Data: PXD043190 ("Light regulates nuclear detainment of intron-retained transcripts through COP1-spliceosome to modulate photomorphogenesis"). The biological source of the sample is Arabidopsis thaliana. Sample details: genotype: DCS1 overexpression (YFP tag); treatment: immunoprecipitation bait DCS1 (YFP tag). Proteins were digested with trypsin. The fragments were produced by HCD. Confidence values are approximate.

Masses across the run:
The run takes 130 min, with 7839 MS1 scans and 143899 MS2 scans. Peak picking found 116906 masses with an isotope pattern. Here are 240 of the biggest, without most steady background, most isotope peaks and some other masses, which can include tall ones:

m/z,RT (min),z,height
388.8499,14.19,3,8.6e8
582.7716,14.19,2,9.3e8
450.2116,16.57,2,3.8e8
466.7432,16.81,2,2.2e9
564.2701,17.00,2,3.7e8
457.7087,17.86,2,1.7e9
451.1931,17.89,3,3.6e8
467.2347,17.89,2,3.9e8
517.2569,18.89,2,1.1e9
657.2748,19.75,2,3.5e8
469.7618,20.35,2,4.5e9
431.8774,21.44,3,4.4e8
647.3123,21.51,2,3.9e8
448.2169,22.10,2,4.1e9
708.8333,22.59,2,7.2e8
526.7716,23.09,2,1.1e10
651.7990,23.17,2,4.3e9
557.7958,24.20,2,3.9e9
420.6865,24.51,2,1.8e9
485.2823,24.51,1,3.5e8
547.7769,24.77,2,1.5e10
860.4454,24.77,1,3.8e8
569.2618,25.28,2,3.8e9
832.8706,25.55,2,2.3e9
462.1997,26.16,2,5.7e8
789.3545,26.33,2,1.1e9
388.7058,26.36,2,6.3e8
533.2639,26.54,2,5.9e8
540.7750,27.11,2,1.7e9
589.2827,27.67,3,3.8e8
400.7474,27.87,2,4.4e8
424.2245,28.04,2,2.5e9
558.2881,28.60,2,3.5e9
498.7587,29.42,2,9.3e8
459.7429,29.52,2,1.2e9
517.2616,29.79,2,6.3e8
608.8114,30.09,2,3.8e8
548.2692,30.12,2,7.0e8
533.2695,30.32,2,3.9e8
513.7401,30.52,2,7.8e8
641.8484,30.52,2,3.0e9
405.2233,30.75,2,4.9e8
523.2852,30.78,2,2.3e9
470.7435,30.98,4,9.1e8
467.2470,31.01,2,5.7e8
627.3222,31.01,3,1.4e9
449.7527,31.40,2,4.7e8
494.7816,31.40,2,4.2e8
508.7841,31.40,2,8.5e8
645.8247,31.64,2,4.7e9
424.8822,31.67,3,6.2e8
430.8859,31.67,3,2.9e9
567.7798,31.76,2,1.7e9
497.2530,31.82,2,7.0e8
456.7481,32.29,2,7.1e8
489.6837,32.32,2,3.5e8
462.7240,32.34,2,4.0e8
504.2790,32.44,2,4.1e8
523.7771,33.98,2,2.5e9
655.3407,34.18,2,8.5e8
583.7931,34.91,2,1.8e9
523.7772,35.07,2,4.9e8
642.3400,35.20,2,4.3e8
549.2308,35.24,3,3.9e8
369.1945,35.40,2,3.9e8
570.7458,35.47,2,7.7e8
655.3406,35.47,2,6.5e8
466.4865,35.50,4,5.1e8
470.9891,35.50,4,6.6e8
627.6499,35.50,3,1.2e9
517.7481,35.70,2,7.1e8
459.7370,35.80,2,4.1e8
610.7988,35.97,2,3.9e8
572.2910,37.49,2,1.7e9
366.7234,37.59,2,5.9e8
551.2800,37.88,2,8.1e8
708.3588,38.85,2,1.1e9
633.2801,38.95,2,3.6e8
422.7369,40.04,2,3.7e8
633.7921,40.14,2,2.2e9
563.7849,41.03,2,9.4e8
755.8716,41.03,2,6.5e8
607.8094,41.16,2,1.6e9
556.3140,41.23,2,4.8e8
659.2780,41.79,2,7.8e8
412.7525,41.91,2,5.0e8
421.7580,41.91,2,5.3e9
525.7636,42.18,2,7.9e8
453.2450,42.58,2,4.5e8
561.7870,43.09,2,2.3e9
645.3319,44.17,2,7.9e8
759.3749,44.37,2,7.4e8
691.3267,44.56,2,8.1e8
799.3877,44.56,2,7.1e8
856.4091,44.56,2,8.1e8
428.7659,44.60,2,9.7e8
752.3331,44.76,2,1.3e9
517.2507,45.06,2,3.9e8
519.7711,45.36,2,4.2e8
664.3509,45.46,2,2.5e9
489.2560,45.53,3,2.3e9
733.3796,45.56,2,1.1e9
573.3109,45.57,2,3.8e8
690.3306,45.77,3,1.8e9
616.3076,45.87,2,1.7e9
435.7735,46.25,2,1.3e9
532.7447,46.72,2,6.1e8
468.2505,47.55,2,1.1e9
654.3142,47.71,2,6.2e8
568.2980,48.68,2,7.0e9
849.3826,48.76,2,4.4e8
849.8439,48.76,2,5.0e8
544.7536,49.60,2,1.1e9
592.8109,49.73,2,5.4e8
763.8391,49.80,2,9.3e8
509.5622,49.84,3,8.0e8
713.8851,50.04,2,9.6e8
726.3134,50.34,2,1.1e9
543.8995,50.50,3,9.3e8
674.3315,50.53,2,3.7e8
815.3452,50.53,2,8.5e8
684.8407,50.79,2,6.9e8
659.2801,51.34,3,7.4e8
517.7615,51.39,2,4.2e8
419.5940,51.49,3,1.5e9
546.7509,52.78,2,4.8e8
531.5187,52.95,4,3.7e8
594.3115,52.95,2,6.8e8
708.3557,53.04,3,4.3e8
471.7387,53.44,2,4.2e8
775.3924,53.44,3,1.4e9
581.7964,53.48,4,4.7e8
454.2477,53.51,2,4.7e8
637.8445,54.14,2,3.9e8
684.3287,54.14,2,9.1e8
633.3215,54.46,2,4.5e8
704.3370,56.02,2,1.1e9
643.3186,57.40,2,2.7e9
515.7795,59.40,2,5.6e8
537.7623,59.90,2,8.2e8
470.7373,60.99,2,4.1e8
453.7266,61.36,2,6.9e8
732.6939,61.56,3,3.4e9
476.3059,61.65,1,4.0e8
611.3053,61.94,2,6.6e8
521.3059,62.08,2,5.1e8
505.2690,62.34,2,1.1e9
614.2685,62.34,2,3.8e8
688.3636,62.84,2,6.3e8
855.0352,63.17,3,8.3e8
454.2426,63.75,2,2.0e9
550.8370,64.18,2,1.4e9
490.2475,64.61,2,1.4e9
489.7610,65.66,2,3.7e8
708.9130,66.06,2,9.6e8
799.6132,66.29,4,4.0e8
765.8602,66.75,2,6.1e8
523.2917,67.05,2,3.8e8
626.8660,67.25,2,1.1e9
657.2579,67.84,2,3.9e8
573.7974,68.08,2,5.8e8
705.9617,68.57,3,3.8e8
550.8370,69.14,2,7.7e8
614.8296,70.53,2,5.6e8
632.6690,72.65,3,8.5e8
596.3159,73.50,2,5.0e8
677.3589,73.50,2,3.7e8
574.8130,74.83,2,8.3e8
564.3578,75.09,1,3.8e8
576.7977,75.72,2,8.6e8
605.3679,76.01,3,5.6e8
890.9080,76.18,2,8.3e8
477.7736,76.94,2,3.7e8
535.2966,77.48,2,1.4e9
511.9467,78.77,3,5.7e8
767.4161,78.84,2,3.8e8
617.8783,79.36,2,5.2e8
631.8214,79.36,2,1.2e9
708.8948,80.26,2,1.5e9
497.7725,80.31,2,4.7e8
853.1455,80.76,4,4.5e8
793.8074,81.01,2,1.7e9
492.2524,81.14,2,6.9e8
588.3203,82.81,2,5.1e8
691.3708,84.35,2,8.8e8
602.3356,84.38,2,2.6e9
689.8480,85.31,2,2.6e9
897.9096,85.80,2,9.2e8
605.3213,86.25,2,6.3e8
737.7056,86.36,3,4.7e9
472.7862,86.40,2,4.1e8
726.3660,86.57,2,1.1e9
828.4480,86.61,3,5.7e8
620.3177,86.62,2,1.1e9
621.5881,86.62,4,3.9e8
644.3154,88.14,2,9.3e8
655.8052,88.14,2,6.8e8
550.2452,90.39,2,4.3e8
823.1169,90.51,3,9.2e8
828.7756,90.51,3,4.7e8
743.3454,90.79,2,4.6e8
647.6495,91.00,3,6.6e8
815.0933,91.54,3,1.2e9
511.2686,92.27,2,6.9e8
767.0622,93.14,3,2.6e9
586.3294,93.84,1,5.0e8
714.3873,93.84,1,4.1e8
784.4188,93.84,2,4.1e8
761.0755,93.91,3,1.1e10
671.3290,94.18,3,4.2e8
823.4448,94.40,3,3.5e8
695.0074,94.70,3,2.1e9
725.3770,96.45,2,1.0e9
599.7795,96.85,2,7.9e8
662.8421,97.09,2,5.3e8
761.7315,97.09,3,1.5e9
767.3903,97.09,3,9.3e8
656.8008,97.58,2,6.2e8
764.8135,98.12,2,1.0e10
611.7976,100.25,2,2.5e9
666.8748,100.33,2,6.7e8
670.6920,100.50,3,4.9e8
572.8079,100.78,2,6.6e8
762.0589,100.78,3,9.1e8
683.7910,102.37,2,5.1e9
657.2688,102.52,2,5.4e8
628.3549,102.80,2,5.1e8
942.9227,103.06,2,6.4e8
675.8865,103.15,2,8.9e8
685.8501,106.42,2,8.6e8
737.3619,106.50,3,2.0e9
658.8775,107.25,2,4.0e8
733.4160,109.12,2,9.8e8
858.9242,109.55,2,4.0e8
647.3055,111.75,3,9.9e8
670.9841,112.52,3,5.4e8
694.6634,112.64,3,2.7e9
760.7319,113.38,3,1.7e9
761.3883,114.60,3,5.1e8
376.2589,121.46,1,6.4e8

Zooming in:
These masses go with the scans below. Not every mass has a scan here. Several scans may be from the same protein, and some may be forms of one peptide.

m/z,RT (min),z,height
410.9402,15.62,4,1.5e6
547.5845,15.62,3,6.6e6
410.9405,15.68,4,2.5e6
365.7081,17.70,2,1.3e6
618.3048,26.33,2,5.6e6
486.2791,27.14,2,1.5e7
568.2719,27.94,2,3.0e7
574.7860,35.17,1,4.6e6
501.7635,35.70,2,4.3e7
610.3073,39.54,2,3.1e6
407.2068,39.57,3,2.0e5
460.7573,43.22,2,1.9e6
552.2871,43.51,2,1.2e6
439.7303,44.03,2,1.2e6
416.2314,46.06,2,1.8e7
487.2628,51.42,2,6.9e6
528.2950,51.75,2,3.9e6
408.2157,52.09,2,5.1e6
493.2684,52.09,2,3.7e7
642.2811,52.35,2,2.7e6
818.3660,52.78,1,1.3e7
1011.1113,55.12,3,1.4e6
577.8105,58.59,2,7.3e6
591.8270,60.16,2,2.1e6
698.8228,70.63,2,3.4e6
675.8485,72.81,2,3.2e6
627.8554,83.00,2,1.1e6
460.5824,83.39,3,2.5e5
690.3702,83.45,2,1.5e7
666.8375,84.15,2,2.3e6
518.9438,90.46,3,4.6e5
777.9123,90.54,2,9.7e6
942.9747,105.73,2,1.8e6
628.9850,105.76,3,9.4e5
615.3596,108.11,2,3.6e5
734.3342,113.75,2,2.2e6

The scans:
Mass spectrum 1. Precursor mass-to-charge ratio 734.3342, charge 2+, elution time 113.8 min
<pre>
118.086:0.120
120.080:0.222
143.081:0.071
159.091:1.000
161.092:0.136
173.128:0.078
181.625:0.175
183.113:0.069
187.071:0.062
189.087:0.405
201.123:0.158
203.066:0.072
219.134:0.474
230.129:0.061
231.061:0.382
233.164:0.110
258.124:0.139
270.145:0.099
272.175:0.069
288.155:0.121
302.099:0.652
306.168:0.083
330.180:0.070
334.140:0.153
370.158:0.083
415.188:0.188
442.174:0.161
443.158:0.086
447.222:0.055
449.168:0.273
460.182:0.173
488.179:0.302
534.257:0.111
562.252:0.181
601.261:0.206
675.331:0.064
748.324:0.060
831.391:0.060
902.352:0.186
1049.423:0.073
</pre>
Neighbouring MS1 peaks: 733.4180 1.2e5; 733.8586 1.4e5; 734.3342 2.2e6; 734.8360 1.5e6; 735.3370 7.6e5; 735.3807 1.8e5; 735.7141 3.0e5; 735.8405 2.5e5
Peaks accounted for: 118.086 [y1 +V]; 219.134 [y2 +T]; 306.168 [y3 +S]; 231.061 [b2 +DD]; 302.099 [b3 +A]; 488.179 [b4 +W]; 601.261 [b5 +L]; 902.352 [b8 +DGE]; 1049.423 [b9 +F]; 201.123 [y2-18]; 288.155 [y3-18]; 203.066 [a2]; 460.182 [a4]; 161.092 [internal ST-28]; 187.071 [internal DA]; 189.087 [internal ST]; 230.129 [internal AW-28]; 258.124 [internal AW]; 334.140 [internal GEF]; 447.222 [internal GEFI]; 449.168 [internal DGEF]; 120.080 [immonium F]; 159.091 [immonium W]
Best hit: DDAWLDGEFISTV
Probability correct: 99%
Runners-up: none

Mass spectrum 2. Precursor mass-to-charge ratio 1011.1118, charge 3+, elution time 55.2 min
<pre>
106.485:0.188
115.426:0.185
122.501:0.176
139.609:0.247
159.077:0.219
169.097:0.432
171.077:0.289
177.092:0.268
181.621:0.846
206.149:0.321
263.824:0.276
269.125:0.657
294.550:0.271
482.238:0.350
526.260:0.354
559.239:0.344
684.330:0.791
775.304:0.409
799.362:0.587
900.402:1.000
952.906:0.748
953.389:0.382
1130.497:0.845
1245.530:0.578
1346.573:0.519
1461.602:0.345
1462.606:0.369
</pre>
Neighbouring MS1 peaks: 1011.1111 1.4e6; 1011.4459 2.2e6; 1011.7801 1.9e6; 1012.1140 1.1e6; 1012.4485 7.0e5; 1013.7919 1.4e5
Peaks accounted for: 482.238 [y4]; 684.330 [y6 +TT]; 799.362 [y7 +D]; 900.402 [y8 +T]; 1130.497 [y10 +TE]; 1245.530 [y11 +D]; 1346.573 [y12 +T]; 1461.602 [y13 +D]; 952.906 [y18^2+]; 159.077 [b2 +SA]; 526.260 [b6-18]; 169.097 [internal PA]; 269.125 [internal PNG]; 559.239 [internal PASTSD]; 1462.606 [y13 13C]
Best hit: SANATVESPNGVPASTSDTDTETDTTSYGR
Probability correct: 90%
Runners-up: none

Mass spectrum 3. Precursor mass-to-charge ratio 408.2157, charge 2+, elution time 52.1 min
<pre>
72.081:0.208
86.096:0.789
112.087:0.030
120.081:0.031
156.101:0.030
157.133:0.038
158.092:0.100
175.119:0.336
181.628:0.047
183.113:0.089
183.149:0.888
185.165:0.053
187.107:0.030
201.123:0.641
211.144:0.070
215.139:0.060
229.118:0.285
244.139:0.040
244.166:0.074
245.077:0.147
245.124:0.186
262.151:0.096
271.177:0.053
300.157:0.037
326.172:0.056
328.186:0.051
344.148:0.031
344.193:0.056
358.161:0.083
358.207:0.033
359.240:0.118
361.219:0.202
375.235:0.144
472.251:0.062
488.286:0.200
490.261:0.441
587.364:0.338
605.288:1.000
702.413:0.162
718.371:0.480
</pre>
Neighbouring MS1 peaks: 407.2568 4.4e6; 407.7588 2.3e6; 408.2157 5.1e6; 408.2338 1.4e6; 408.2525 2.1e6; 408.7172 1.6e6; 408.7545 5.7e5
Peaks accounted for: 175.119 [y1 +R]; 262.151 [y2 +S]; 361.219 [y3 +V]; 490.261 [y4 +E]; 605.288 [y5 +D]; 718.371 [y6 +I]; 211.144 [b2 +PI]; 326.172 [b3 +D]; 158.092 [y1-17]; 244.139 [y2-18]; 245.124 [y2-17]; 344.193 [y3-17]; 472.251 [y4-18]; 183.149 [a2]; 187.107 [internal VS]; 201.123 [internal ID-28]; 229.118 [internal ID]; 245.077 [internal DE]; 358.161 [internal IDE]; 72.081 [immonium V]; 86.096 [immonium L/I]; 112.087 [immonium R-17]
Best hit: PIDEVSR
Probability correct: 99%
Runners-up: none

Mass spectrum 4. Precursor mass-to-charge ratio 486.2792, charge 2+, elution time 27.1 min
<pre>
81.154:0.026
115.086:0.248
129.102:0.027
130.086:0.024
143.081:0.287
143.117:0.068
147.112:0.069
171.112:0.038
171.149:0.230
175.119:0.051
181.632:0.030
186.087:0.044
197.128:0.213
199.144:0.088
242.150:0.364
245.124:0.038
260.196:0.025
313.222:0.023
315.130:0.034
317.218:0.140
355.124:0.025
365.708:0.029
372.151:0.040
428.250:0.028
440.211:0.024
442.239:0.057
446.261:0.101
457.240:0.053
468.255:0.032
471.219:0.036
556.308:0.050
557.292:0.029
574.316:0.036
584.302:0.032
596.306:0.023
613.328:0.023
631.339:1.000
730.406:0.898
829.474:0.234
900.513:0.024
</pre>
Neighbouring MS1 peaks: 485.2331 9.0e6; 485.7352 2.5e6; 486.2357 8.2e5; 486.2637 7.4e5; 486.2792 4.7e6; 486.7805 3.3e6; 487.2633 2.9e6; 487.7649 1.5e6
Peaks accounted for: 147.112 [y1 +K]; 260.196 [y2 +I]; 317.218 [y3 +G]; 446.261 [y4 +E]; 574.316 [y5 +Q]; 631.339 [y6 +G]; 730.406 [y7 +V]; 365.708 [y7^2+]; 829.474 [y8 +V]; 900.513 [y9 +A]; 143.081 [b2 +AA]; 242.150 [b3 +V]; 129.102 [y1-18]; 130.086 [y1-17]; 428.250 [y4-18]; 556.308 [y5-18]; 557.292 [y5-17]; 613.328 [y6-18]; 115.086 [a2]; 143.117 [internal AV-28]; 171.112 [internal AV]; 171.149 [internal VV-28]; 186.087 [internal GQ]; 199.144 [internal VV]; 315.130 [internal GQE]; 372.151 [internal GQEG]
Best hit: AAVVGQEGIK
Probability correct: 99%
Runners-up: none

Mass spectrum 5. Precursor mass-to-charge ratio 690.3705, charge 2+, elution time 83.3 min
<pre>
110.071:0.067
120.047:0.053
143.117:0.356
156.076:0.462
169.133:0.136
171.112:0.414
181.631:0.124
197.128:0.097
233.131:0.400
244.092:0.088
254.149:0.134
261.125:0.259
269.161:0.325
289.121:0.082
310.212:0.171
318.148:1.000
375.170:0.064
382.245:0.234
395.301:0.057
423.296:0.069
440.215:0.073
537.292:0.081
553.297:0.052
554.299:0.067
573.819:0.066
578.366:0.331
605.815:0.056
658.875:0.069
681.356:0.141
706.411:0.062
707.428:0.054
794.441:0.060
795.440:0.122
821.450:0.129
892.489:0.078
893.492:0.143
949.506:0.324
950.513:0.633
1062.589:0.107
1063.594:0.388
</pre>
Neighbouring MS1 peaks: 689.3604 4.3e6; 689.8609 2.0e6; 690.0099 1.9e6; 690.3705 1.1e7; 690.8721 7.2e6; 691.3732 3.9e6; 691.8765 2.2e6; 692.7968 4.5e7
Peaks accounted for: 156.076 [y1 +H]; 269.161 [y2 +L]; 382.245 [y3 +I]; 578.366 [y5 +PV]; 821.450 [y7 +DQ]; 892.489 [y8 +A]; 949.506 [y9 +G]; 1062.589 [y10 +L]; 171.112 [b2 +GI]; 318.148 [b3 +M(ox)]; 254.149 [b3-64]; 143.117 [a2]; 681.356 [p-18^2+]; 169.133 [internal PV-28]; 197.128 [internal PV]; 233.131 [internal IM(ox)-28]; 244.092 [internal DQ]; 261.125 [internal IM(ox)]; 310.212 [internal PVI]; 423.296 [internal PVIL]; 440.215 [internal DQPV]; 110.071 [immonium H]
Best hit: GIM(ox)LGADQPVILH
Probability correct: 99%
Runners-up: none

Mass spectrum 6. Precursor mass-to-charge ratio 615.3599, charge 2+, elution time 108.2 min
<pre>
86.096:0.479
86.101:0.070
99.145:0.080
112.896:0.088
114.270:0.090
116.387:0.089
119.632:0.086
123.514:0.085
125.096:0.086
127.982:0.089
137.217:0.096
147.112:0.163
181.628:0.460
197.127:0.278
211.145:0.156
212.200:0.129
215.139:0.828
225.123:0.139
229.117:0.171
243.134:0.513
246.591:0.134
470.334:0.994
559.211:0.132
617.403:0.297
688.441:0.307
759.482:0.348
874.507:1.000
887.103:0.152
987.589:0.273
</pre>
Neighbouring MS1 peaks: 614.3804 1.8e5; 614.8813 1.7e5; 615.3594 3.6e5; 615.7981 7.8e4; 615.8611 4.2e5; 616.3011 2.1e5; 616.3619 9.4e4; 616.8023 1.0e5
Peaks accounted for: 147.112 [y1 +K]; 470.334 [y4 +PLL]; 617.403 [y5 +F]; 688.441 [y6 +A]; 759.482 [y7 +A]; 874.507 [y8 +D]; 987.589 [y9 +I]; 243.134 [b2 +EL]; 225.123 [b2-18]; 215.139 [a2]; 211.145 [internal PL]; 229.117 [internal ID]; 86.096 [immonium L/I]
Best hit: ELIDAAFPLLK
Probability correct: 99%
Runners-up: none

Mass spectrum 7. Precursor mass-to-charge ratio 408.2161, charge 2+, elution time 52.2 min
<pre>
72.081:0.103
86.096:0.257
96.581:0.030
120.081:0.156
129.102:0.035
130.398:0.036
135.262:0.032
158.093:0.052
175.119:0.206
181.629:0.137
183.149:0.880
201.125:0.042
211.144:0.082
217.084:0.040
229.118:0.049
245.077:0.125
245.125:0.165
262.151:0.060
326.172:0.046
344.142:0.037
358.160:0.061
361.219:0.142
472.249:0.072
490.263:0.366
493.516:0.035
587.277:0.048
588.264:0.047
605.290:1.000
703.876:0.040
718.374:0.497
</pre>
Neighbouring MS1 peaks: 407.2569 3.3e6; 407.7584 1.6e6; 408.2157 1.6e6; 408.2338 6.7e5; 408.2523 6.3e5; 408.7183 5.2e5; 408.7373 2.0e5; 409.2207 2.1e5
The same precursor as scan 3 and at about the same time. Recurring here: scan 3's b2, b3, y1, y2, y3, y4, y5 and y6.
Peaks accounted for: 175.119 [y1 +R]; 262.151 [y2 +S]; 361.219 [y3 +V]; 490.263 [y4 +E]; 605.290 [y5 +D]; 718.374 [y6 +I]; 211.144 [b2 +PI]; 326.172 [b3 +D]; 158.093 [y1-17]; 245.125 [y2-17]; 472.249 [y4-18]; 587.277 [y5-18]; 588.264 [y5-17]; 183.149 [a2]; 201.125 [internal ID-28]; 229.118 [internal ID]; 245.077 [internal DE]; 344.142 [internal DEV]; 358.160 [internal IDE]; 72.081 [immonium V]; 86.096 [immonium L/I]
Best hit: PIDEVSR
Probability correct: 99%
Runners-up: none

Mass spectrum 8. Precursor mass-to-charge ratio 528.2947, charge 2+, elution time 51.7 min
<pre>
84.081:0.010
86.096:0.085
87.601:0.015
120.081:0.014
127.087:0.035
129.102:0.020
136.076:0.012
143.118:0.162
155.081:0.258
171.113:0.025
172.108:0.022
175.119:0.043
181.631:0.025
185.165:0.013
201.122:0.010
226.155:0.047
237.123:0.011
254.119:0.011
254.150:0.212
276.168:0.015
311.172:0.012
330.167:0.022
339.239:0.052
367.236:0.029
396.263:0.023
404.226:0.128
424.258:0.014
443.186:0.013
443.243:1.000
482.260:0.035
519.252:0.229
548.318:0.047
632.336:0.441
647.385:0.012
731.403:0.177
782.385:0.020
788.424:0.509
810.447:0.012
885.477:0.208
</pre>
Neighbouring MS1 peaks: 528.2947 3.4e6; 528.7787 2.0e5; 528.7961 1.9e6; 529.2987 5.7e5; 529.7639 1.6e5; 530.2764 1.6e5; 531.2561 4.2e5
Peaks accounted for: 175.119 [y1 +R]; 276.168 [y2 +T]; 404.226 [y3 +Q]; 519.252 [y4 +D]; 632.336 [y5 +I]; 731.403 [y6 +V]; 788.424 [y7 +G]; 885.477 [y8 +P]; 443.243 [y8^2+]; 171.113 [b2 +GL]; 424.258 [b5 +PGV]; 143.118 [a2]; 396.263 [a5]; 127.087 [internal PG-28]; 155.081 [internal PG]; 254.150 [internal PGV]; 367.236 [internal LPGV]; 482.260 [internal PGVID]; 86.096 [immonium L/I]
Best hit: GLPGVIDQTR
Probability correct: 99%
Runners-up: none

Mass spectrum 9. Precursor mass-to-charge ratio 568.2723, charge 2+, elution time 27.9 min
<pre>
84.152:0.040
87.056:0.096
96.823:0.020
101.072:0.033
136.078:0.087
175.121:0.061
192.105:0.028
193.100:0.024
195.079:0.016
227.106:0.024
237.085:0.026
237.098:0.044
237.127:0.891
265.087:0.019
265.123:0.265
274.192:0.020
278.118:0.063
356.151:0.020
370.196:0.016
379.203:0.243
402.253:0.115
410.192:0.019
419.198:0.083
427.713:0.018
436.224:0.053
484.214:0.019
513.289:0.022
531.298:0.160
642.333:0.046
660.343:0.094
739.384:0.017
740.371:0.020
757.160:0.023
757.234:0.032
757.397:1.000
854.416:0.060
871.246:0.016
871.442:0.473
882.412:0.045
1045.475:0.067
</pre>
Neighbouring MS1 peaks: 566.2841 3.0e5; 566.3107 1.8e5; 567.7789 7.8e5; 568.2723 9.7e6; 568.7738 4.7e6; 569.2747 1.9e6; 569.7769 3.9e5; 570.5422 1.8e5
Peaks accounted for: 175.121 [y1 +R]; 274.192 [y2 +V]; 402.253 [y4 +GA]; 531.298 [y5 +E]; 660.343 [y6 +E]; 757.397 [y7 +P]; 379.203 [y7^2+]; 871.442 [y8 +N]; 436.224 [y8^2+]; 265.123 [b2 +TY]; 513.289 [y5-18]; 642.333 [y6-18]; 739.384 [y7-18]; 740.371 [y7-17]; 370.196 [y7-18^2+]; 854.416 [y8-17]; 427.713 [y8-17^2+]; 237.127 [a2]; 227.106 [internal PE]; 278.118 [internal YN]; 356.151 [internal PEE]; 484.214 [internal PEEGA]; 87.056 [immonium N]; 136.078 [immonium Y]
Best hit: TYNPEEGAVR
Probability correct: 99%
Runners-up: none

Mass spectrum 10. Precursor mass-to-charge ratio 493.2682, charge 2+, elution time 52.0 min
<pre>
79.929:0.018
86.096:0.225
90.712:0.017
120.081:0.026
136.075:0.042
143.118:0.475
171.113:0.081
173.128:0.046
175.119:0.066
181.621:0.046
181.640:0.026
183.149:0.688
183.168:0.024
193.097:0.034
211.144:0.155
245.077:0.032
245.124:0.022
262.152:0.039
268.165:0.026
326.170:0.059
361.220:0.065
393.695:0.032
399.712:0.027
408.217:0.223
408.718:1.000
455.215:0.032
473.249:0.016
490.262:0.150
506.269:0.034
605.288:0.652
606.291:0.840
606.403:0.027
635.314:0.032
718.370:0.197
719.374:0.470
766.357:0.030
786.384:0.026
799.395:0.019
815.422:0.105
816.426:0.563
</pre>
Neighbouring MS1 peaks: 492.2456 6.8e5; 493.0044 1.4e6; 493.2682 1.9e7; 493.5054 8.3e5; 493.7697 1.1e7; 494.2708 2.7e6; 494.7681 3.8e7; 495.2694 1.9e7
Relative to scan 7, this peptide measures about 170.10 Da heavier. The two peak together, so the shorter may have broken off the longer in the ion source. The peaks in common include scan 7's y1, y2, y3, y4, y5 and y6.
Peaks accounted for: 175.119 [y1 +R]; 262.152 [y2 +S]; 361.220 [y3 +V]; 490.262 [y4 +E]; 605.288 [y5 +D]; 718.370 [y6 +I]; 815.422 [y7 +P]; 408.217 [y7^2+]; 171.113 [b2 +GL]; 268.165 [b3 +P]; 245.124 [y2-17]; 143.118 [a2]; 326.170 [internal PID]; 455.215 [internal PIDE]; 86.096 [immonium L/I]
Best hit: GLPIDEVSR
Probability correct: 99%
Runners-up: none

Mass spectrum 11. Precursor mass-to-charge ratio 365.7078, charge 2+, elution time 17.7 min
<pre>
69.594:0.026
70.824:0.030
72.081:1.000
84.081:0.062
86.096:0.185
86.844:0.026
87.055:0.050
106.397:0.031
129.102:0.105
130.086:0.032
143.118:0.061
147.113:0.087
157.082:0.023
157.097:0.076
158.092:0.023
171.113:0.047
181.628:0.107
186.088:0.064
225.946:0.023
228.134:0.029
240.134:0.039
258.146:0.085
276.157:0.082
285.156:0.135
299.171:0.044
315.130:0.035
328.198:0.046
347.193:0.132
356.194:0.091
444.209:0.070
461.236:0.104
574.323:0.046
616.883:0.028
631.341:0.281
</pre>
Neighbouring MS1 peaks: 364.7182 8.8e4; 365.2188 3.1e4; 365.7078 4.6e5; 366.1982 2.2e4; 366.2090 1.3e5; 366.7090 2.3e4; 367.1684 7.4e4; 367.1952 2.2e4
Peaks accounted for: 147.113 [y1 +K]; 276.157 [y2 +E]; 347.193 [y3 +A]; 461.236 [y4 +N]; 574.323 [y5 +L]; 631.341 [y6 +G]; 157.097 [b2 +VG]; 130.086 [y1-17]; 258.146 [y2-18]; 444.209 [y4-17]; 129.102 [a2]; 143.118 [internal GL-28]; 158.092 [internal NA-28]; 171.113 [internal GL]; 186.088 [internal NA]; 228.134 [internal LN]; 285.156 [internal GLN]; 299.171 [internal LNA]; 315.130 [internal NAE]; 356.194 [internal GLNA]; 72.081 [immonium V]; 84.081 [immonium K-17]; 86.096 [immonium L/I]; 87.055 [immonium N]
Best hit: VGLNAEK
Probability correct: 99%
Runners-up: none

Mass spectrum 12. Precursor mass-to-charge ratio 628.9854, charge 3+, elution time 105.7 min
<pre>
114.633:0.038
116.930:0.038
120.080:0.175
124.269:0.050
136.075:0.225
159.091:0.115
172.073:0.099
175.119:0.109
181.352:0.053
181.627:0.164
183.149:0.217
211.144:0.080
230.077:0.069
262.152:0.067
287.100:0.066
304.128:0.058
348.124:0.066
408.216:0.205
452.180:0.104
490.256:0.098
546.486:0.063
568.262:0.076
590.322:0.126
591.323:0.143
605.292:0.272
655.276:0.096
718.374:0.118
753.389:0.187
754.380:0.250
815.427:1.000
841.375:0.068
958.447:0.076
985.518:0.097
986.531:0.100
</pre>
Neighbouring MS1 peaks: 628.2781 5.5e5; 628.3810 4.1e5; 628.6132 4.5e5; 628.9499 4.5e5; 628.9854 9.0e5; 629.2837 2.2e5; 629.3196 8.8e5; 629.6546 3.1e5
Relative to scan 10, the neutral mass is about 899.41 Da heavier. Recurring here: that scan's y1, y2, y4, y5, y6, y7 and y7^2+.
Peaks accounted for: 175.119 [y1 +R]; 262.152 [y2 +S]; 490.256 [y4 +EV]; 605.292 [y5 +D]; 718.374 [y6 +I]; 815.427 [y7 +P]; 408.216 [y7^2+]; 985.518 [y9 +GL]; 172.073 [b2 +NG]; 287.100 [b3 +D]; 655.276 [b6-18]; 183.149 [internal LP-28]; 211.144 [internal LP]; 159.091 [immonium W]
Best hit: NGDWSIVQGLPIDEVSR
Probability correct: 99%
Runners-up: none

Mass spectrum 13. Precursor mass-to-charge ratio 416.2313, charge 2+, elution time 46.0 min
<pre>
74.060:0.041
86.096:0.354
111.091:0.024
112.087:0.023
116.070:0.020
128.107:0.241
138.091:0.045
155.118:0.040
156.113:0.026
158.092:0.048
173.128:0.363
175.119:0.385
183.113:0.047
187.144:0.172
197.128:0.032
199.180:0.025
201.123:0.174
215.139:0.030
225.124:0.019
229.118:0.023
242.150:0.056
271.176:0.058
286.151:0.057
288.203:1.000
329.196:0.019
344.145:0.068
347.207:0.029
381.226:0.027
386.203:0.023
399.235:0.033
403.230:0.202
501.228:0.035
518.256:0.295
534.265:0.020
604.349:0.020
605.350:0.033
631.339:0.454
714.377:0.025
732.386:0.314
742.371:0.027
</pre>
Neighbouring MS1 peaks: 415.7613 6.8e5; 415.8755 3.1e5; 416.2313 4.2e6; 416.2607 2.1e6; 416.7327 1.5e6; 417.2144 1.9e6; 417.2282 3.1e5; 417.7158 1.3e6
Peaks accounted for: 175.119 [y1 +R]; 288.203 [y2 +L]; 403.230 [y3 +D]; 518.256 [y4 +D]; 631.339 [y5 +I]; 732.386 [y6 +T]; 201.123 [b2 +VT]; 158.092 [y1-17]; 271.176 [y2-17]; 386.203 [y3-17]; 501.228 [y4-17]; 714.377 [y6-18]; 183.113 [b2-18]; 173.128 [a2]; 187.144 [internal TI-28]; 197.128 [internal TI-18]; 215.139 [internal TI]; 229.118 [internal ID]; 344.145 [internal IDD]; 74.060 [immonium T]; 86.096 [immonium L/I]; 112.087 [immonium R-17]
Best hit: VTIDDLR
Probability correct: 99%
Runners-up: none

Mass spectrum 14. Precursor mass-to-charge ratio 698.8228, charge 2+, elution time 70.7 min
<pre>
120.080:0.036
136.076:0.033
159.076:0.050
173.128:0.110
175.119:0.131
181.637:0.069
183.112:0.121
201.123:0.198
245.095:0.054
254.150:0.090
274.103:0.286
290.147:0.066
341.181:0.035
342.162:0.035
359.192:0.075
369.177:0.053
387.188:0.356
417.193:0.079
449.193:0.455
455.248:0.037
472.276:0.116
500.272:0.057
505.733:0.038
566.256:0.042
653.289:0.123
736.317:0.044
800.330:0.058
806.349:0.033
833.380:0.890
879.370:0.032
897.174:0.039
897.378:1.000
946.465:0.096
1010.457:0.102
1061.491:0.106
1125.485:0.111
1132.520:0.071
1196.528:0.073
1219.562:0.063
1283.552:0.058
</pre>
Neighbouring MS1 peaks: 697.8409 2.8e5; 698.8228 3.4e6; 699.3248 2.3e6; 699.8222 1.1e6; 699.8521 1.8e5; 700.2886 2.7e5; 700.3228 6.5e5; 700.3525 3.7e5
Peaks accounted for: 175.119 [y1 +R]; 290.147 [y2 +D]; 566.256 [y4 +FE]; 653.289 [y5 +S]; 800.330 [y6 +M(ox)]; 897.378 [y7 +P]; 449.193 [y7^2+]; 1010.457 [y8 +L]; 505.733 [y8^2+]; 1125.485 [y9 +D]; 1196.528 [y10 +A]; 1283.552 [y11 +S]; 201.123 [b2 +LS]; 387.188 [b4 +AD]; 500.272 [b5 +L]; 833.380 [y7-64]; 879.370 [y7-18]; 417.193 [y7-64^2+]; 946.465 [y8-64]; 1061.491 [y9-64]; 1132.520 [y10-64]; 1219.562 [y11-64]; 183.112 [b2-18]; 254.150 [b3-18]; 369.177 [b4-18]; 173.128 [a2]; 359.192 [a4]; 472.276 [a5]; 159.076 [internal SA]; 245.095 [internal PM(ox)]; 274.103 [internal SAD]; 120.080 [immonium F]
Best hit: LSADLPM(ox)SFEDR
Probability correct: 99%
Runners-up: none

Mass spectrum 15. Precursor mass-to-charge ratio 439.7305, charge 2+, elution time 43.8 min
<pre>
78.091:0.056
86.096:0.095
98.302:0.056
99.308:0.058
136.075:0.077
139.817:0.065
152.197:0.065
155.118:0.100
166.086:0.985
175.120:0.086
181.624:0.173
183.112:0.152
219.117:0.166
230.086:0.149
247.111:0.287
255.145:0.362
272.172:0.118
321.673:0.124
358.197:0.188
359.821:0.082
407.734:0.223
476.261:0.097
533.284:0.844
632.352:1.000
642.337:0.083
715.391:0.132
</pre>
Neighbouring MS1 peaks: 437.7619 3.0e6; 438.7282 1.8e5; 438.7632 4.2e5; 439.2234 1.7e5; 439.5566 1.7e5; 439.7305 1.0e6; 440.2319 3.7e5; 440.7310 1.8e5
Peaks accounted for: 175.120 [y1 +R]; 272.172 [y2 +P]; 476.261 [y4 +GF]; 533.284 [y5 +G]; 632.352 [y6 +V]; 247.111 [b2 +VM(ox)]; 255.145 [y2-17]; 715.391 [y7-64]; 183.112 [b2-64]; 219.117 [a2]; 407.734 [p-64^2+]
Best hit: VM(ox)VGGFPR
Probability correct: 99%
Runners-up: none

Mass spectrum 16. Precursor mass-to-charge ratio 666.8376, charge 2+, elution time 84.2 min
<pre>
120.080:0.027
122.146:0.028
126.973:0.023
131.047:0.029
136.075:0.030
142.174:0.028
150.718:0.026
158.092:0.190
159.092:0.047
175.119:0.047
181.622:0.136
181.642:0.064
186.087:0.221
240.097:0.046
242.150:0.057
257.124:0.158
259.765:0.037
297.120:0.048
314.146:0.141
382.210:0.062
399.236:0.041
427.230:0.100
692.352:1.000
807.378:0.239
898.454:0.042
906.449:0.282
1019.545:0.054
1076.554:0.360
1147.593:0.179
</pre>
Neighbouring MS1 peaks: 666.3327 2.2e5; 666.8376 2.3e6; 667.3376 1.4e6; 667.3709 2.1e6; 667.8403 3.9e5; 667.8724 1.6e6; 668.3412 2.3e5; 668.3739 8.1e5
Peaks accounted for: 175.119 [y1 +R]; 692.352 [y5]; 807.378 [y6 +D]; 906.449 [y7 +V]; 1076.554 [y9 +GL]; 1147.593 [y10 +A]; 186.087 [b2 +NA]; 257.124 [b3 +A]; 314.146 [b4 +G]; 427.230 [b5 +L]; 240.097 [b3-17]; 297.120 [b4-17]; 158.092 [a2]; 399.236 [a5]; 242.150 [internal AGL]; 136.075 [immonium Y]; 159.092 [immonium W]
Best hit: NAAGLVDPAYWR
Probability correct: 99%
Runners-up: none

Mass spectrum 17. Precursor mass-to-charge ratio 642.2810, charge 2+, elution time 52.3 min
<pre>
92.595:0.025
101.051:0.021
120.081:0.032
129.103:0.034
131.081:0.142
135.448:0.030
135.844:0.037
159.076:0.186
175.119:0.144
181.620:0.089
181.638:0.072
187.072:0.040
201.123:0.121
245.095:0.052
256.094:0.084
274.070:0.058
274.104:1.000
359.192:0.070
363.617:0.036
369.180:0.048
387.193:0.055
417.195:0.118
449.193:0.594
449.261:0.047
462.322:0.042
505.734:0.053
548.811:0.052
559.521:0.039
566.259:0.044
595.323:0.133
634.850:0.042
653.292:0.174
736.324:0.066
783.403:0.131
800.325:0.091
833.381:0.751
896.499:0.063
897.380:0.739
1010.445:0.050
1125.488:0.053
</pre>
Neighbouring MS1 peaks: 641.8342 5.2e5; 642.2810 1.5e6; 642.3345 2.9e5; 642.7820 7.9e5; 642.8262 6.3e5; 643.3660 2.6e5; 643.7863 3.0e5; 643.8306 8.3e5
Compared with scan 14, the neutral mass is about 113.08 Da lighter. Shared peaks include that scan's y1, y4, y5, y6, y7, y7^2+, y8^2+ and y9. Moved by the same mass: scan 14's b4 to 274.104 (b3 here), b5 to 387.193 (b4 here).
Peaks accounted for: 175.119 [y1 +R]; 566.259 [y4 +FED]; 653.292 [y5 +S]; 800.325 [y6 +M(ox)]; 897.380 [y7 +P]; 449.193 [y7^2+]; 505.734 [y8^2+ +L]; 1125.488 [y9 +D]; 159.076 [b2 +SA]; 274.104 [b3 +D]; 387.193 [b4 +L]; 736.324 [y6-64]; 833.381 [y7-64]; 417.195 [y7-64^2+]; 256.094 [b3-18]; 369.180 [b4-18]; 131.081 [a2]; 359.192 [a4]; 187.072 [internal AD]; 245.095 [internal PM(ox)]; 120.081 [immonium F]
Best hit: SADLPM(ox)SFEDR
Probability correct: 99%
Runners-up: none

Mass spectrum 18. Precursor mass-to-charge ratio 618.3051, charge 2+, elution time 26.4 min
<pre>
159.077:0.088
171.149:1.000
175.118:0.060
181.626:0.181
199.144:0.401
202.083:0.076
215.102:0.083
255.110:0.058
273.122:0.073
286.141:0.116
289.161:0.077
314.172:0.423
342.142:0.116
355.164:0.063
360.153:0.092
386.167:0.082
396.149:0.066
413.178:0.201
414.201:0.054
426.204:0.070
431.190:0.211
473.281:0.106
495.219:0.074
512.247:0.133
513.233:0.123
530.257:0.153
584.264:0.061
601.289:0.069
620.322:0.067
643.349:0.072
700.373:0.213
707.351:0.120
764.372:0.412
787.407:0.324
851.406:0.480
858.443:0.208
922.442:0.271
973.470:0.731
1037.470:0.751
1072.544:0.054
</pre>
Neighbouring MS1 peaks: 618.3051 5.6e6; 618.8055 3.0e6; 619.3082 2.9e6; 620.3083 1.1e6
Peaks accounted for: 175.118 [y1 +R]; 289.161 [y2 +N]; 473.281 [y4 +AL]; 620.322 [y5 +M(ox)]; 707.351 [y6 +S]; 764.372 [y7 +G]; 851.406 [y8 +S]; 426.204 [y8^2+]; 922.442 [y9 +A]; 1037.470 [y10 +D]; 199.144 [b2 +VV]; 314.172 [b3 +D]; 643.349 [y6-64]; 700.373 [y7-64]; 787.407 [y8-64]; 858.443 [y9-64]; 973.470 [y10-64]; 1072.544 [y11-64]; 171.149 [a2]; 159.077 [internal AS]; 215.102 [internal VD]; 286.141 [internal VDA]
Best hit: VVDASGSM(ox)ALNR
Probability correct: 99%
Runners-up: none

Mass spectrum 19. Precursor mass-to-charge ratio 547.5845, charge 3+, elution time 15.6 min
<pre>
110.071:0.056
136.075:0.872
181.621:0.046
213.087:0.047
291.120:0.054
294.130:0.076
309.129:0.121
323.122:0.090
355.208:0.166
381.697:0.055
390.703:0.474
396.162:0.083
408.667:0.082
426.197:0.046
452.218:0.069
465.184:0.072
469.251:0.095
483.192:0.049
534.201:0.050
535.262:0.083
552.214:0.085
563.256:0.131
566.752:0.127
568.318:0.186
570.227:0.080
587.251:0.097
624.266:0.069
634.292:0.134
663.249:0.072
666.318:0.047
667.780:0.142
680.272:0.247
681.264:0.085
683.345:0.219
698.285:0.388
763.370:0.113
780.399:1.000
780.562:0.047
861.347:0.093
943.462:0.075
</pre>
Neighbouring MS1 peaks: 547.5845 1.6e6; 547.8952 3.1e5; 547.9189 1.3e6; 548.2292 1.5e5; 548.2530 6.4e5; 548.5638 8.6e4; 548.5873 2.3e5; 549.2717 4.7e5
Peaks accounted for: 355.208 [y3 +HAK]; 469.251 [y4 +N]; 568.318 [y5 +V]; 683.345 [y6 +D]; 780.399 [y7 +P]; 390.703 [y7^2+]; 943.462 [y8 +Y]; 309.129 [b3 +GNH]; 396.162 [b4 +S]; 483.192 [b5 +S]; 570.227 [b6 +S]; 698.285 [b7 +Q]; 861.347 [b8 +Y]; 666.318 [y6-17]; 763.370 [y7-17]; 381.697 [y7-18^2+]; 291.120 [b3-18]; 465.184 [b5-18]; 552.214 [b6-18]; 680.272 [b7-18]; 681.264 [b7-17]; 213.087 [internal PD]; 426.197 [internal PDVN]; 563.256 [internal PDVNH]; 634.292 [internal PDVNHA]; 110.071 [immonium H]; 136.075 [immonium Y]
Best hit: GNHSSSQYPDVNHAK
Probability correct: 99%
Runners-up: none

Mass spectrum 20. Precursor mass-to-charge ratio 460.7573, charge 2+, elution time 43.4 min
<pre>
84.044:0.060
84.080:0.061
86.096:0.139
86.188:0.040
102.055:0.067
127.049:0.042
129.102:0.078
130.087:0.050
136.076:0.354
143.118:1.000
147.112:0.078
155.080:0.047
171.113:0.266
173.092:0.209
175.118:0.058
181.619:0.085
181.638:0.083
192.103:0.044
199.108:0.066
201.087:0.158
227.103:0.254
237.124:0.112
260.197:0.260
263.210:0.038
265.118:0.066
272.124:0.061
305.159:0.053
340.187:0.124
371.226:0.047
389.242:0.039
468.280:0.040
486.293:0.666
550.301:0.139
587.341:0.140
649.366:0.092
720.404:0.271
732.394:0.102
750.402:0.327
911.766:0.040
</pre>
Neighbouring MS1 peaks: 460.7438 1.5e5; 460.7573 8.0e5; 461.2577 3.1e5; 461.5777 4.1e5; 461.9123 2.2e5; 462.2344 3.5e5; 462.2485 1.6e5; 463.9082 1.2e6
Peaks accounted for: 147.112 [y1 +K]; 260.197 [y2 +L]; 389.242 [y3 +E]; 486.293 [y4 +P]; 587.341 [y5 +T]; 750.402 [y6 +Y]; 171.113 [b2 +AV]; 129.102 [y1-18]; 130.087 [y1-17]; 371.226 [y3-18]; 468.280 [y4-18]; 732.394 [y6-18]; 143.118 [a2]; 199.108 [internal TP]; 227.103 [internal PE]; 237.124 [internal YT-28]; 265.118 [internal YT]; 340.187 [internal PEL]; 84.044 [immonium E-18]; 84.080 [immonium K-17]; 86.096 [immonium L/I]; 102.055 [immonium E]; 136.076 [immonium Y]
Best hit: AVYTPELK
Probability correct: 99%
Runners-up: none

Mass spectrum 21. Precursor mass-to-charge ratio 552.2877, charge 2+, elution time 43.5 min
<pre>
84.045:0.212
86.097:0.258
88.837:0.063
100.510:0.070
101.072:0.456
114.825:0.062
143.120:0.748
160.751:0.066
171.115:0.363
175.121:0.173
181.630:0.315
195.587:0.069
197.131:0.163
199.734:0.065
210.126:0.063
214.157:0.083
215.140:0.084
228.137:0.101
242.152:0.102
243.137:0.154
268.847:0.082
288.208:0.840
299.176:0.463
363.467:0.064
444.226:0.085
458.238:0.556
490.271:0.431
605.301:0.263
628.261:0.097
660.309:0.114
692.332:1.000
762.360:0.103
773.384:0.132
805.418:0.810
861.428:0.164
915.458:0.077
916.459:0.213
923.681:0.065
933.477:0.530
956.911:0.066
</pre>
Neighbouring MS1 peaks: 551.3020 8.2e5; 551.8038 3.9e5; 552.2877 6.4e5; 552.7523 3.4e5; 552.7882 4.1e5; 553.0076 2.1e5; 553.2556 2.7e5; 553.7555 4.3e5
Peaks accounted for: 175.121 [y1 +R]; 288.208 [y2 +L]; 490.271 [y4 +SD]; 605.301 [y5 +D]; 692.332 [y6 +S]; 805.418 [y7 +L]; 933.477 [y8 +Q]; 171.115 [b2 +AV]; 299.176 [b3 +Q]; 915.458 [y8-18]; 916.459 [y8-17]; 458.238 [y8-18^2+]; 143.120 [a2]; 214.157 [internal QL-28]; 228.137 [internal VQ]; 242.152 [internal QL]; 84.045 [immonium Q-17]; 86.097 [immonium L/I]; 101.072 [immonium Q]
Best hit: AVQLSDSDLR
Probability correct: 99%
Runners-up: none

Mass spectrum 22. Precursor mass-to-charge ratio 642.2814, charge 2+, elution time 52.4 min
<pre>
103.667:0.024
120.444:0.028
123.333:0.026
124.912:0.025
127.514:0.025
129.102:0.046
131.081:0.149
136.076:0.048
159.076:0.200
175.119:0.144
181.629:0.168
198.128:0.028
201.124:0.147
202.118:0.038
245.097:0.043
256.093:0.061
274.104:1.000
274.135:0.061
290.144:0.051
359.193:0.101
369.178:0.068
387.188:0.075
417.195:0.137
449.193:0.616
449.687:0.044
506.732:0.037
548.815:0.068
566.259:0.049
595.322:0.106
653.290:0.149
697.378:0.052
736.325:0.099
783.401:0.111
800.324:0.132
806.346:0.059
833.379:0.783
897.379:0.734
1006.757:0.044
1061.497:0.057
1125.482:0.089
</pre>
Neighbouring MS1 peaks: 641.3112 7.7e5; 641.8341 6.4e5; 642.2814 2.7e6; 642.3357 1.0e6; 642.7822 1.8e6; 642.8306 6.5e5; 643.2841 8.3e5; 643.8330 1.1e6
Same precursor as scan 17 and at about the same time. Shared peaks include scan 17's b4, y1, y4, y5, y6, y7, y7^2+ and y9.
Peaks accounted for: 175.119 [y1 +R]; 290.144 [y2 +D]; 566.259 [y4 +FE]; 653.290 [y5 +S]; 800.324 [y6 +M(ox)]; 897.379 [y7 +P]; 449.193 [y7^2+]; 1125.482 [y9 +DL]; 159.076 [b2 +SA]; 274.104 [b3 +D]; 387.188 [b4 +L]; 736.325 [y6-64]; 833.379 [y7-64]; 417.195 [y7-64^2+]; 1061.497 [y9-64]; 256.093 [b3-18]; 369.178 [b4-18]; 131.081 [a2]; 359.193 [a4]; 245.097 [internal PM(ox)]
Best hit: SADLPM(ox)SFEDR
Probability correct: 99%
Runners-up: none

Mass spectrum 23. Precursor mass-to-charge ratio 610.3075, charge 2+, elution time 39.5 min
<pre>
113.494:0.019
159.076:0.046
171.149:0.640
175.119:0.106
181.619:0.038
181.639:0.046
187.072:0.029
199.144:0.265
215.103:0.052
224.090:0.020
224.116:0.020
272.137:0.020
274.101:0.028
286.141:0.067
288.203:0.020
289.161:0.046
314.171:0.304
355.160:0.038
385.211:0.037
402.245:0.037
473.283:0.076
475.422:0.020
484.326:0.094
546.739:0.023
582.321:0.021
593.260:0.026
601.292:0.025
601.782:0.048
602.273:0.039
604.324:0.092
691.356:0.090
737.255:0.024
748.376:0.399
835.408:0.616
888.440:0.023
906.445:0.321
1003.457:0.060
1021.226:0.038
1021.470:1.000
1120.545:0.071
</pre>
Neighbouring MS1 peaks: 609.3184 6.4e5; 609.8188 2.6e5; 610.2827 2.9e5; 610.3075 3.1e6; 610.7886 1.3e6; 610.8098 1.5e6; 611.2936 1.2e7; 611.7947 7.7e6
Relative to scan 18, the neutral mass is about 16.00 Da lighter. Shared peaks include scan 18's b2, b3, y1, y2 and y4. Shifted by that mass: that scan's y5 to 604.324, y6 to 691.356, y7 to 748.376, y8 to 835.408, y9 to 906.445.
Peaks accounted for: 175.119 [y1 +R]; 289.161 [y2 +N]; 402.245 [y3 +L]; 473.283 [y4 +A]; 604.324 [y5 +M]; 691.356 [y6 +S]; 748.376 [y7 +G]; 835.408 [y8 +S]; 906.445 [y9 +A]; 1021.470 [y10 +D]; 1120.545 [y11 +V]; 199.144 [b2 +VV]; 314.171 [b3 +D]; 385.211 [b4 +A]; 272.137 [y2-17]; 888.440 [y9-18]; 1003.457 [y10-18]; 171.149 [a2]; 159.076 [internal AS]; 187.072 [internal DA]; 215.103 [internal VD]; 274.101 [internal DAS]; 286.141 [internal VDA]
Best hit: VVDASGSMALNR
Probability correct: 99%
Runners-up: none

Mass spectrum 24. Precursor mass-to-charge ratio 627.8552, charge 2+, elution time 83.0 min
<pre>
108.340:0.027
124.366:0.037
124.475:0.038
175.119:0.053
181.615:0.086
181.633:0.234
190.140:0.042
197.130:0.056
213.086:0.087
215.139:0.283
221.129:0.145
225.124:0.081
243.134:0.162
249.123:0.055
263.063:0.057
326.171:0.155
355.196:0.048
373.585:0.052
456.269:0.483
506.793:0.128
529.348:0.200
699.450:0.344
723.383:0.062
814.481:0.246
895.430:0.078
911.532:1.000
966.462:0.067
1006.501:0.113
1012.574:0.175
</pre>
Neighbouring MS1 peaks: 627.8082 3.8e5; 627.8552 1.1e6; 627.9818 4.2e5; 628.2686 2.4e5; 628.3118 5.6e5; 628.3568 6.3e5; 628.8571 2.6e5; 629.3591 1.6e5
Peaks accounted for: 175.119 [y1 +R]; 529.348 [y4 +QIL]; 699.450 [y6 +AV]; 814.481 [y7 +D]; 911.532 [y8 +P]; 456.269 [y8^2+]; 1012.574 [y9 +T]; 506.793 [y9^2+]; 243.134 [b2 +EL]; 225.124 [b2-18]; 326.171 [b3-18]; 215.139 [a2]; 213.086 [internal PD]
Best hit: ELTPDAVQILR
Probability correct: 99%
Runners-up: none

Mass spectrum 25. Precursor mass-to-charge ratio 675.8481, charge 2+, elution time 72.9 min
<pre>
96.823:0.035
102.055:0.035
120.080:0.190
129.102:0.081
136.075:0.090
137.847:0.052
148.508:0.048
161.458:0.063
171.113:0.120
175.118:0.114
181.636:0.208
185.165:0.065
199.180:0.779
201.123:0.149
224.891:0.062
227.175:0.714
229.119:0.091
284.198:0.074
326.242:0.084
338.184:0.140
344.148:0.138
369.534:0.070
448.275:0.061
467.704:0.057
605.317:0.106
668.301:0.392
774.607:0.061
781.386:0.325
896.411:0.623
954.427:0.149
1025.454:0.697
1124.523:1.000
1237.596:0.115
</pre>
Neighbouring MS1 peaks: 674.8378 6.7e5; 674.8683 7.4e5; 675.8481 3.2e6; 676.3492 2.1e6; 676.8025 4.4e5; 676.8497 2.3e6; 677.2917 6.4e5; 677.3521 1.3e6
Peaks accounted for: 175.118 [y1 +R]; 338.184 [y2 +Y]; 668.301 [y5 +SNE]; 781.386 [y6 +I]; 896.411 [y7 +D]; 1025.454 [y8 +E]; 1124.523 [y9 +V]; 1237.596 [y10 +L]; 227.175 [b2 +IL]; 326.242 [b3 +V]; 199.180 [a2]; 201.123 [internal IS]; 229.119 [internal VE]; 344.148 [internal VED]; 102.055 [immonium E]; 136.075 [immonium Y]
Best hit: ILVEDISNEYR
Probability correct: 99%
Runners-up: none

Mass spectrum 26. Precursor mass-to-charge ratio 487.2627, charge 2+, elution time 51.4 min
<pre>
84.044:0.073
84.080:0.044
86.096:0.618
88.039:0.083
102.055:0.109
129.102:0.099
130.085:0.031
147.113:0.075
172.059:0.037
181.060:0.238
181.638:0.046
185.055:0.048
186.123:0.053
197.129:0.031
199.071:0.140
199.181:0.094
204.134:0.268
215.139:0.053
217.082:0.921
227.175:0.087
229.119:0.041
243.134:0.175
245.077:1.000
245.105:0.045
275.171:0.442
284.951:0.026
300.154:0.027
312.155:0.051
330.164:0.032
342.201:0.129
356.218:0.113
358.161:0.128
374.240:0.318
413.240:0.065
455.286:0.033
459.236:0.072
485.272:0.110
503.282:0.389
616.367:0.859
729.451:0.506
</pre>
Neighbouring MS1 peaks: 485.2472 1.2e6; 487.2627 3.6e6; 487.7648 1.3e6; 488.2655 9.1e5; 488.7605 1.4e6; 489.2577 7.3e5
Peaks accounted for: 147.113 [y1 +K]; 204.134 [y2 +G]; 275.171 [y3 +A]; 374.240 [y4 +V]; 503.282 [y5 +E]; 616.367 [y6 +L]; 729.451 [y7 +I]; 245.077 [b2 +DE]; 358.161 [b3 +I]; 129.102 [y1-18]; 130.085 [y1-17]; 186.123 [y2-18]; 485.272 [y5-18]; 88.039 [a1]; 217.082 [a2]; 330.164 [a3]; 199.181 [internal IL-28]; 215.139 [internal EI-28]; 227.175 [internal IL]; 229.119 [internal EV]; 243.134 [internal EI]; 300.154 [internal EVA]; 342.201 [internal LEV]; 356.218 [internal EIL]; 413.240 [internal LEVA]; 455.286 [internal ILEV]; 84.044 [immonium E-18]; 84.080 [immonium K-17]; 86.096 [immonium L/I]; 102.055 [immonium E]
Best hit: DEILEVAGK
Probability correct: 99%
Runners-up: none

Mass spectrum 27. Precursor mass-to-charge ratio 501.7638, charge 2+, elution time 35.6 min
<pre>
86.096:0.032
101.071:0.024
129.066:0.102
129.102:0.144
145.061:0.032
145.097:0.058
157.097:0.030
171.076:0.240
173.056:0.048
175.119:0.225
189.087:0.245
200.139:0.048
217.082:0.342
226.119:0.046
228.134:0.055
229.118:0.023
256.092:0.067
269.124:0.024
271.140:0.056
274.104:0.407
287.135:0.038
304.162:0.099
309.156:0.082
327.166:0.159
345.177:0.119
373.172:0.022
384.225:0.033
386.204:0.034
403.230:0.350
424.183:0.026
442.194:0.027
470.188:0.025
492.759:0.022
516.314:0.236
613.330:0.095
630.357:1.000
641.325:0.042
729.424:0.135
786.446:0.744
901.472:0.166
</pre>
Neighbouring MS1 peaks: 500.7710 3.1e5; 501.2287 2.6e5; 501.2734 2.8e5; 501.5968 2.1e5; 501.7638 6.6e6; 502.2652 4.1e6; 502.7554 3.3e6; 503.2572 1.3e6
Peaks accounted for: 175.119 [y1 +R]; 304.162 [y2 +E]; 403.230 [y3 +V]; 516.314 [y4 +I]; 630.357 [y5 +N]; 729.424 [y6 +V]; 786.446 [y7 +G]; 901.472 [y8 +D]; 217.082 [b2 +TD]; 274.104 [b3 +G]; 373.172 [b4 +V]; 287.135 [y2-17]; 386.204 [y3-17]; 613.330 [y5-17]; 256.092 [b3-18]; 470.188 [b5-17]; 189.087 [a2]; 345.177 [a4]; 492.759 [p-18^2+]; 129.102 [internal GV-28]; 145.061 [internal DG-28]; 157.097 [internal GV]; 173.056 [internal DG]; 200.139 [internal NI-28]; 228.134 [internal NI]; 229.118 [internal VE]; 271.140 [internal GVN]; 384.225 [internal GVNI]; 86.096 [immonium L/I]
Best hit: TDGVNIVER
Probability correct: 99%
Runners-up: none

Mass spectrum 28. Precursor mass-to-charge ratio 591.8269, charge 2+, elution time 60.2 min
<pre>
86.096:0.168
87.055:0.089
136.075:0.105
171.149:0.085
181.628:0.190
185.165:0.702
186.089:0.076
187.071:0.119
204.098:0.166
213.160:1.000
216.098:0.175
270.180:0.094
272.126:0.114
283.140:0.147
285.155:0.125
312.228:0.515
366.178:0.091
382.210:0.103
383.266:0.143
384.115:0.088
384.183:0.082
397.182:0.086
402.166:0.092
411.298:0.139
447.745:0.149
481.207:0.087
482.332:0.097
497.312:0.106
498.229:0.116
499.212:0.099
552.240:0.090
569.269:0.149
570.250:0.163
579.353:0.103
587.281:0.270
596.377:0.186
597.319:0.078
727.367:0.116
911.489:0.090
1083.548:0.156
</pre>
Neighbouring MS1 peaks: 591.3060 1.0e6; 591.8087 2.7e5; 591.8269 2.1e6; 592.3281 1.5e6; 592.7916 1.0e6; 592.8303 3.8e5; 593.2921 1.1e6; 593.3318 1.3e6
Peaks accounted for: 204.098 [y2 +NA]; 587.281 [y6]; 213.160 [b2 +VL]; 312.228 [b3 +V]; 411.298 [b4 +V]; 482.332 [b5 +A]; 596.377 [b6 +N]; 186.089 [y2-18]; 187.071 [y2-17]; 402.166 [y4-17]; 569.269 [y6-18]; 570.250 [y6-17]; 579.353 [b6-17]; 185.165 [a2]; 216.098 [internal NT]; 270.180 [internal VVA]; 283.140 [internal ANP]; 285.155 [internal VAN]; 382.210 [internal VANP]; 383.266 [internal LVVA]; 397.182 [internal NPAN]; 498.229 [internal PANTN]; 86.096 [immonium L/I]; 87.055 [immonium N]
Best hit: VLVVANPANTNA
Probability correct: 99%
Runners-up: none

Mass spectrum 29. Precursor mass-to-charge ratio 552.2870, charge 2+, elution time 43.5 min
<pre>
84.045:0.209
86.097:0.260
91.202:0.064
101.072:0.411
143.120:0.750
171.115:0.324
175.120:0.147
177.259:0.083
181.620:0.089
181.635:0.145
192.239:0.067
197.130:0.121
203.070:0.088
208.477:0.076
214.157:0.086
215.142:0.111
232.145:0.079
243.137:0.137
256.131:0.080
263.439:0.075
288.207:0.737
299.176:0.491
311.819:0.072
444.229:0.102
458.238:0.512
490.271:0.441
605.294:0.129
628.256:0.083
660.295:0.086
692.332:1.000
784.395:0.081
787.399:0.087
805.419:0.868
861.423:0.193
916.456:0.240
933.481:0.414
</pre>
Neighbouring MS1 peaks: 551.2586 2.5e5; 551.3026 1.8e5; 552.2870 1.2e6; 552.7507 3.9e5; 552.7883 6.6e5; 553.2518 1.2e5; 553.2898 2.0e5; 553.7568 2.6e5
The same precursor as scan 21 and at about the same time. The peaks in common include scan 21's b3, y1, y2, y4, y5, y6, y7 and y8.
Peaks accounted for: 175.120 [y1 +R]; 288.207 [y2 +L]; 490.271 [y4 +SD]; 605.294 [y5 +D]; 692.332 [y6 +S]; 805.419 [y7 +L]; 933.481 [y8 +Q]; 171.115 [b2 +AV]; 299.176 [b3 +Q]; 787.399 [y7-18]; 916.456 [y8-17]; 458.238 [y8-18^2+]; 143.120 [a2]; 203.070 [internal SD]; 84.045 [immonium Q-17]; 86.097 [immonium L/I]; 101.072 [immonium Q]
Best hit: AVQLSDSDLR
Probability correct: 99%
Runners-up: none

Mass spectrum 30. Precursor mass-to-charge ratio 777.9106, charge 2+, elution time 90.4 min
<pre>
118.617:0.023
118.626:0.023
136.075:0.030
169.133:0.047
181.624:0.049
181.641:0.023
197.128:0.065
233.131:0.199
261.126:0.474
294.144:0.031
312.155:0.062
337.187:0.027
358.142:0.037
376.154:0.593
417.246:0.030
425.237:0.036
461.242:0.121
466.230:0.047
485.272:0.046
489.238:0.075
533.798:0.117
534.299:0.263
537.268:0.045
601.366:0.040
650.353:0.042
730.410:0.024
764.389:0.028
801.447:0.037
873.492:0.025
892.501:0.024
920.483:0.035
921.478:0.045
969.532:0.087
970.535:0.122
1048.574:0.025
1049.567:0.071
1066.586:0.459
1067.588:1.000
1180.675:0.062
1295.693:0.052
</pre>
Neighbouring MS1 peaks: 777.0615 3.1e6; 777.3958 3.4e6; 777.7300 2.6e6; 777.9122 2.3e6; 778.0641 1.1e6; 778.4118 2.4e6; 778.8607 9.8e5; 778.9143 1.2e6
Peaks accounted for: 417.246 [y4]; 601.366 [y6 +AL]; 730.410 [y7 +E]; 801.447 [y8 +A]; 969.532 [y10 +PA]; 485.272 [y10^2+]; 1066.586 [y11 +P]; 533.798 [y11^2+]; 261.126 [b2 +M(ox)L]; 376.154 [b3 +D]; 489.238 [b4 +I]; 1048.574 [y11-18]; 1049.567 [y11-17]; 197.128 [b2-64]; 312.155 [b3-64]; 358.142 [b3-18]; 425.237 [b4-64]; 233.131 [a2]; 461.242 [a4]; 337.187 [internal PPAA]; 466.230 [internal PPAAE]; 537.268 [internal PPAAEA]
Best hit: M(ox)LDIPPAAEALNGVK
Probability correct: 99%
Runners-up: none

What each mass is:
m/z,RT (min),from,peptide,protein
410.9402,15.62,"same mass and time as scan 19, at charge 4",GNHSSSQYPDVNHAK,MDH1
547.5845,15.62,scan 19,GNHSSSQYPDVNHAK,MDH1
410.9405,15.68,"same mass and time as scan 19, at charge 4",GNHSSSQYPDVNHAK,MDH1
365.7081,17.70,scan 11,VGLNAEK,CHLD
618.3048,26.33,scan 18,VVDASGSM(ox)ALNR,CHLD
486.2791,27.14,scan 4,AAVVGQEGIK,CHLD
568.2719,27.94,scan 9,TYNPEEGAVR,CHLD
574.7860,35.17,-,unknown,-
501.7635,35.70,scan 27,TDGVNIVER,CHLD
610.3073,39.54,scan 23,VVDASGSMALNR,CHLD
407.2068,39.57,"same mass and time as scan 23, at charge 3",VVDASGSMALNR,CHLD
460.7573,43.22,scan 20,AVYTPELK,GPI inositol-deacylase (A0A5S9Y515)
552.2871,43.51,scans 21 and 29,AVQLSDSDLR,Uncharacterized protein At2g25800 (O82317)
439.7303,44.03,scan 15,VM(ox)VGGFPR,MDH1 (or a close relative)
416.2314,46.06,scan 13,VTIDDLR,CHLD
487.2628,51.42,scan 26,DEILEVAGK,CHLD
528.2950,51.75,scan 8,GLPGVIDQTR,GPI inositol-deacylase (A0A5S9Y515)
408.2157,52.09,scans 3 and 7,PIDEVSR,MDH1
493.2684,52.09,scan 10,GLPIDEVSR,MDH1
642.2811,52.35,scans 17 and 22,SADLPM(ox)SFEDR,CHLD
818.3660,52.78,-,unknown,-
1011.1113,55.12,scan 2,SANATVESPNGVPASTSDTDTETDTTSYGR,CHLD
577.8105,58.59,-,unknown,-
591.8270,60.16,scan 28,VLVVANPANTNA,MDH1 (or a close relative)
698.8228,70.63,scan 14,LSADLPM(ox)SFEDR,CHLD
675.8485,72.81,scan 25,ILVEDISNEYR,Uncharacterized protein At2g25800 (O82317)
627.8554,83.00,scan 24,ELTPDAVQILR,Uncharacterized protein At2g25800 (O82317)
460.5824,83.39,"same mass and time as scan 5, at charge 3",GIM(ox)LGADQPVILH,MDH1 (or a close relative)
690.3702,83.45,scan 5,GIM(ox)LGADQPVILH,MDH1 (or a close relative)
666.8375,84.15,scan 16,NAAGLVDPAYWR,GPI inositol-deacylase (A0A5S9Y515)
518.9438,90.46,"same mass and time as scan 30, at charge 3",M(ox)LDIPPAAEALNGVK,MDH1
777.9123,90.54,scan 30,M(ox)LDIPPAAEALNGVK,MDH1
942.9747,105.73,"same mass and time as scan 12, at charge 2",NGDWSIVQGLPIDEVSR,MDH1
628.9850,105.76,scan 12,NGDWSIVQGLPIDEVSR,MDH1
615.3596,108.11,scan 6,ELIDAAFPLLK,MDH1
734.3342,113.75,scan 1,DDAWLDGEFISTV,MDH1

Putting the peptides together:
- Scans 1, 3, 5, 6, 7, 10, 12, 15, 19, 28 and 30: 10 peptides of Malate dehydrogenase 1, cytoplasmic (MDH1, P93819). These scans cover residues 28-55, 57-67, 86-93, 127-138, 186-200, 216-228 and 294-310 of its 332 residues. 3 of the peptides could also come from a close relative.
- Scans 2, 4, 9, 11, 13, 14, 17, 18, 22, 23, 26 and 27: 10 peptides of Magnesium-chelatase subunit ChlD, chloroplastic (CHLD, Q9SJE1). These scans cover residues 51-80, 86-95, 240-248, 264-273, 284-295, 381-387, 562-573, 643-649 and 693-701 of its 760 residues.
- Scans 8, 16 and 20: 3 peptides of GPI inositol-deacylase (At5g17670, A0A5S9Y515). These scans cover residues 75-86, 158-167 and 180-187 of its 309 residues.
- Scans 21, 24, 25 and 29: 3 peptides of Uncharacterized protein At2g25800 (At2g25800, O82317). These scans cover residues 46-55, 424-434 and 544-554 of its 993 residues.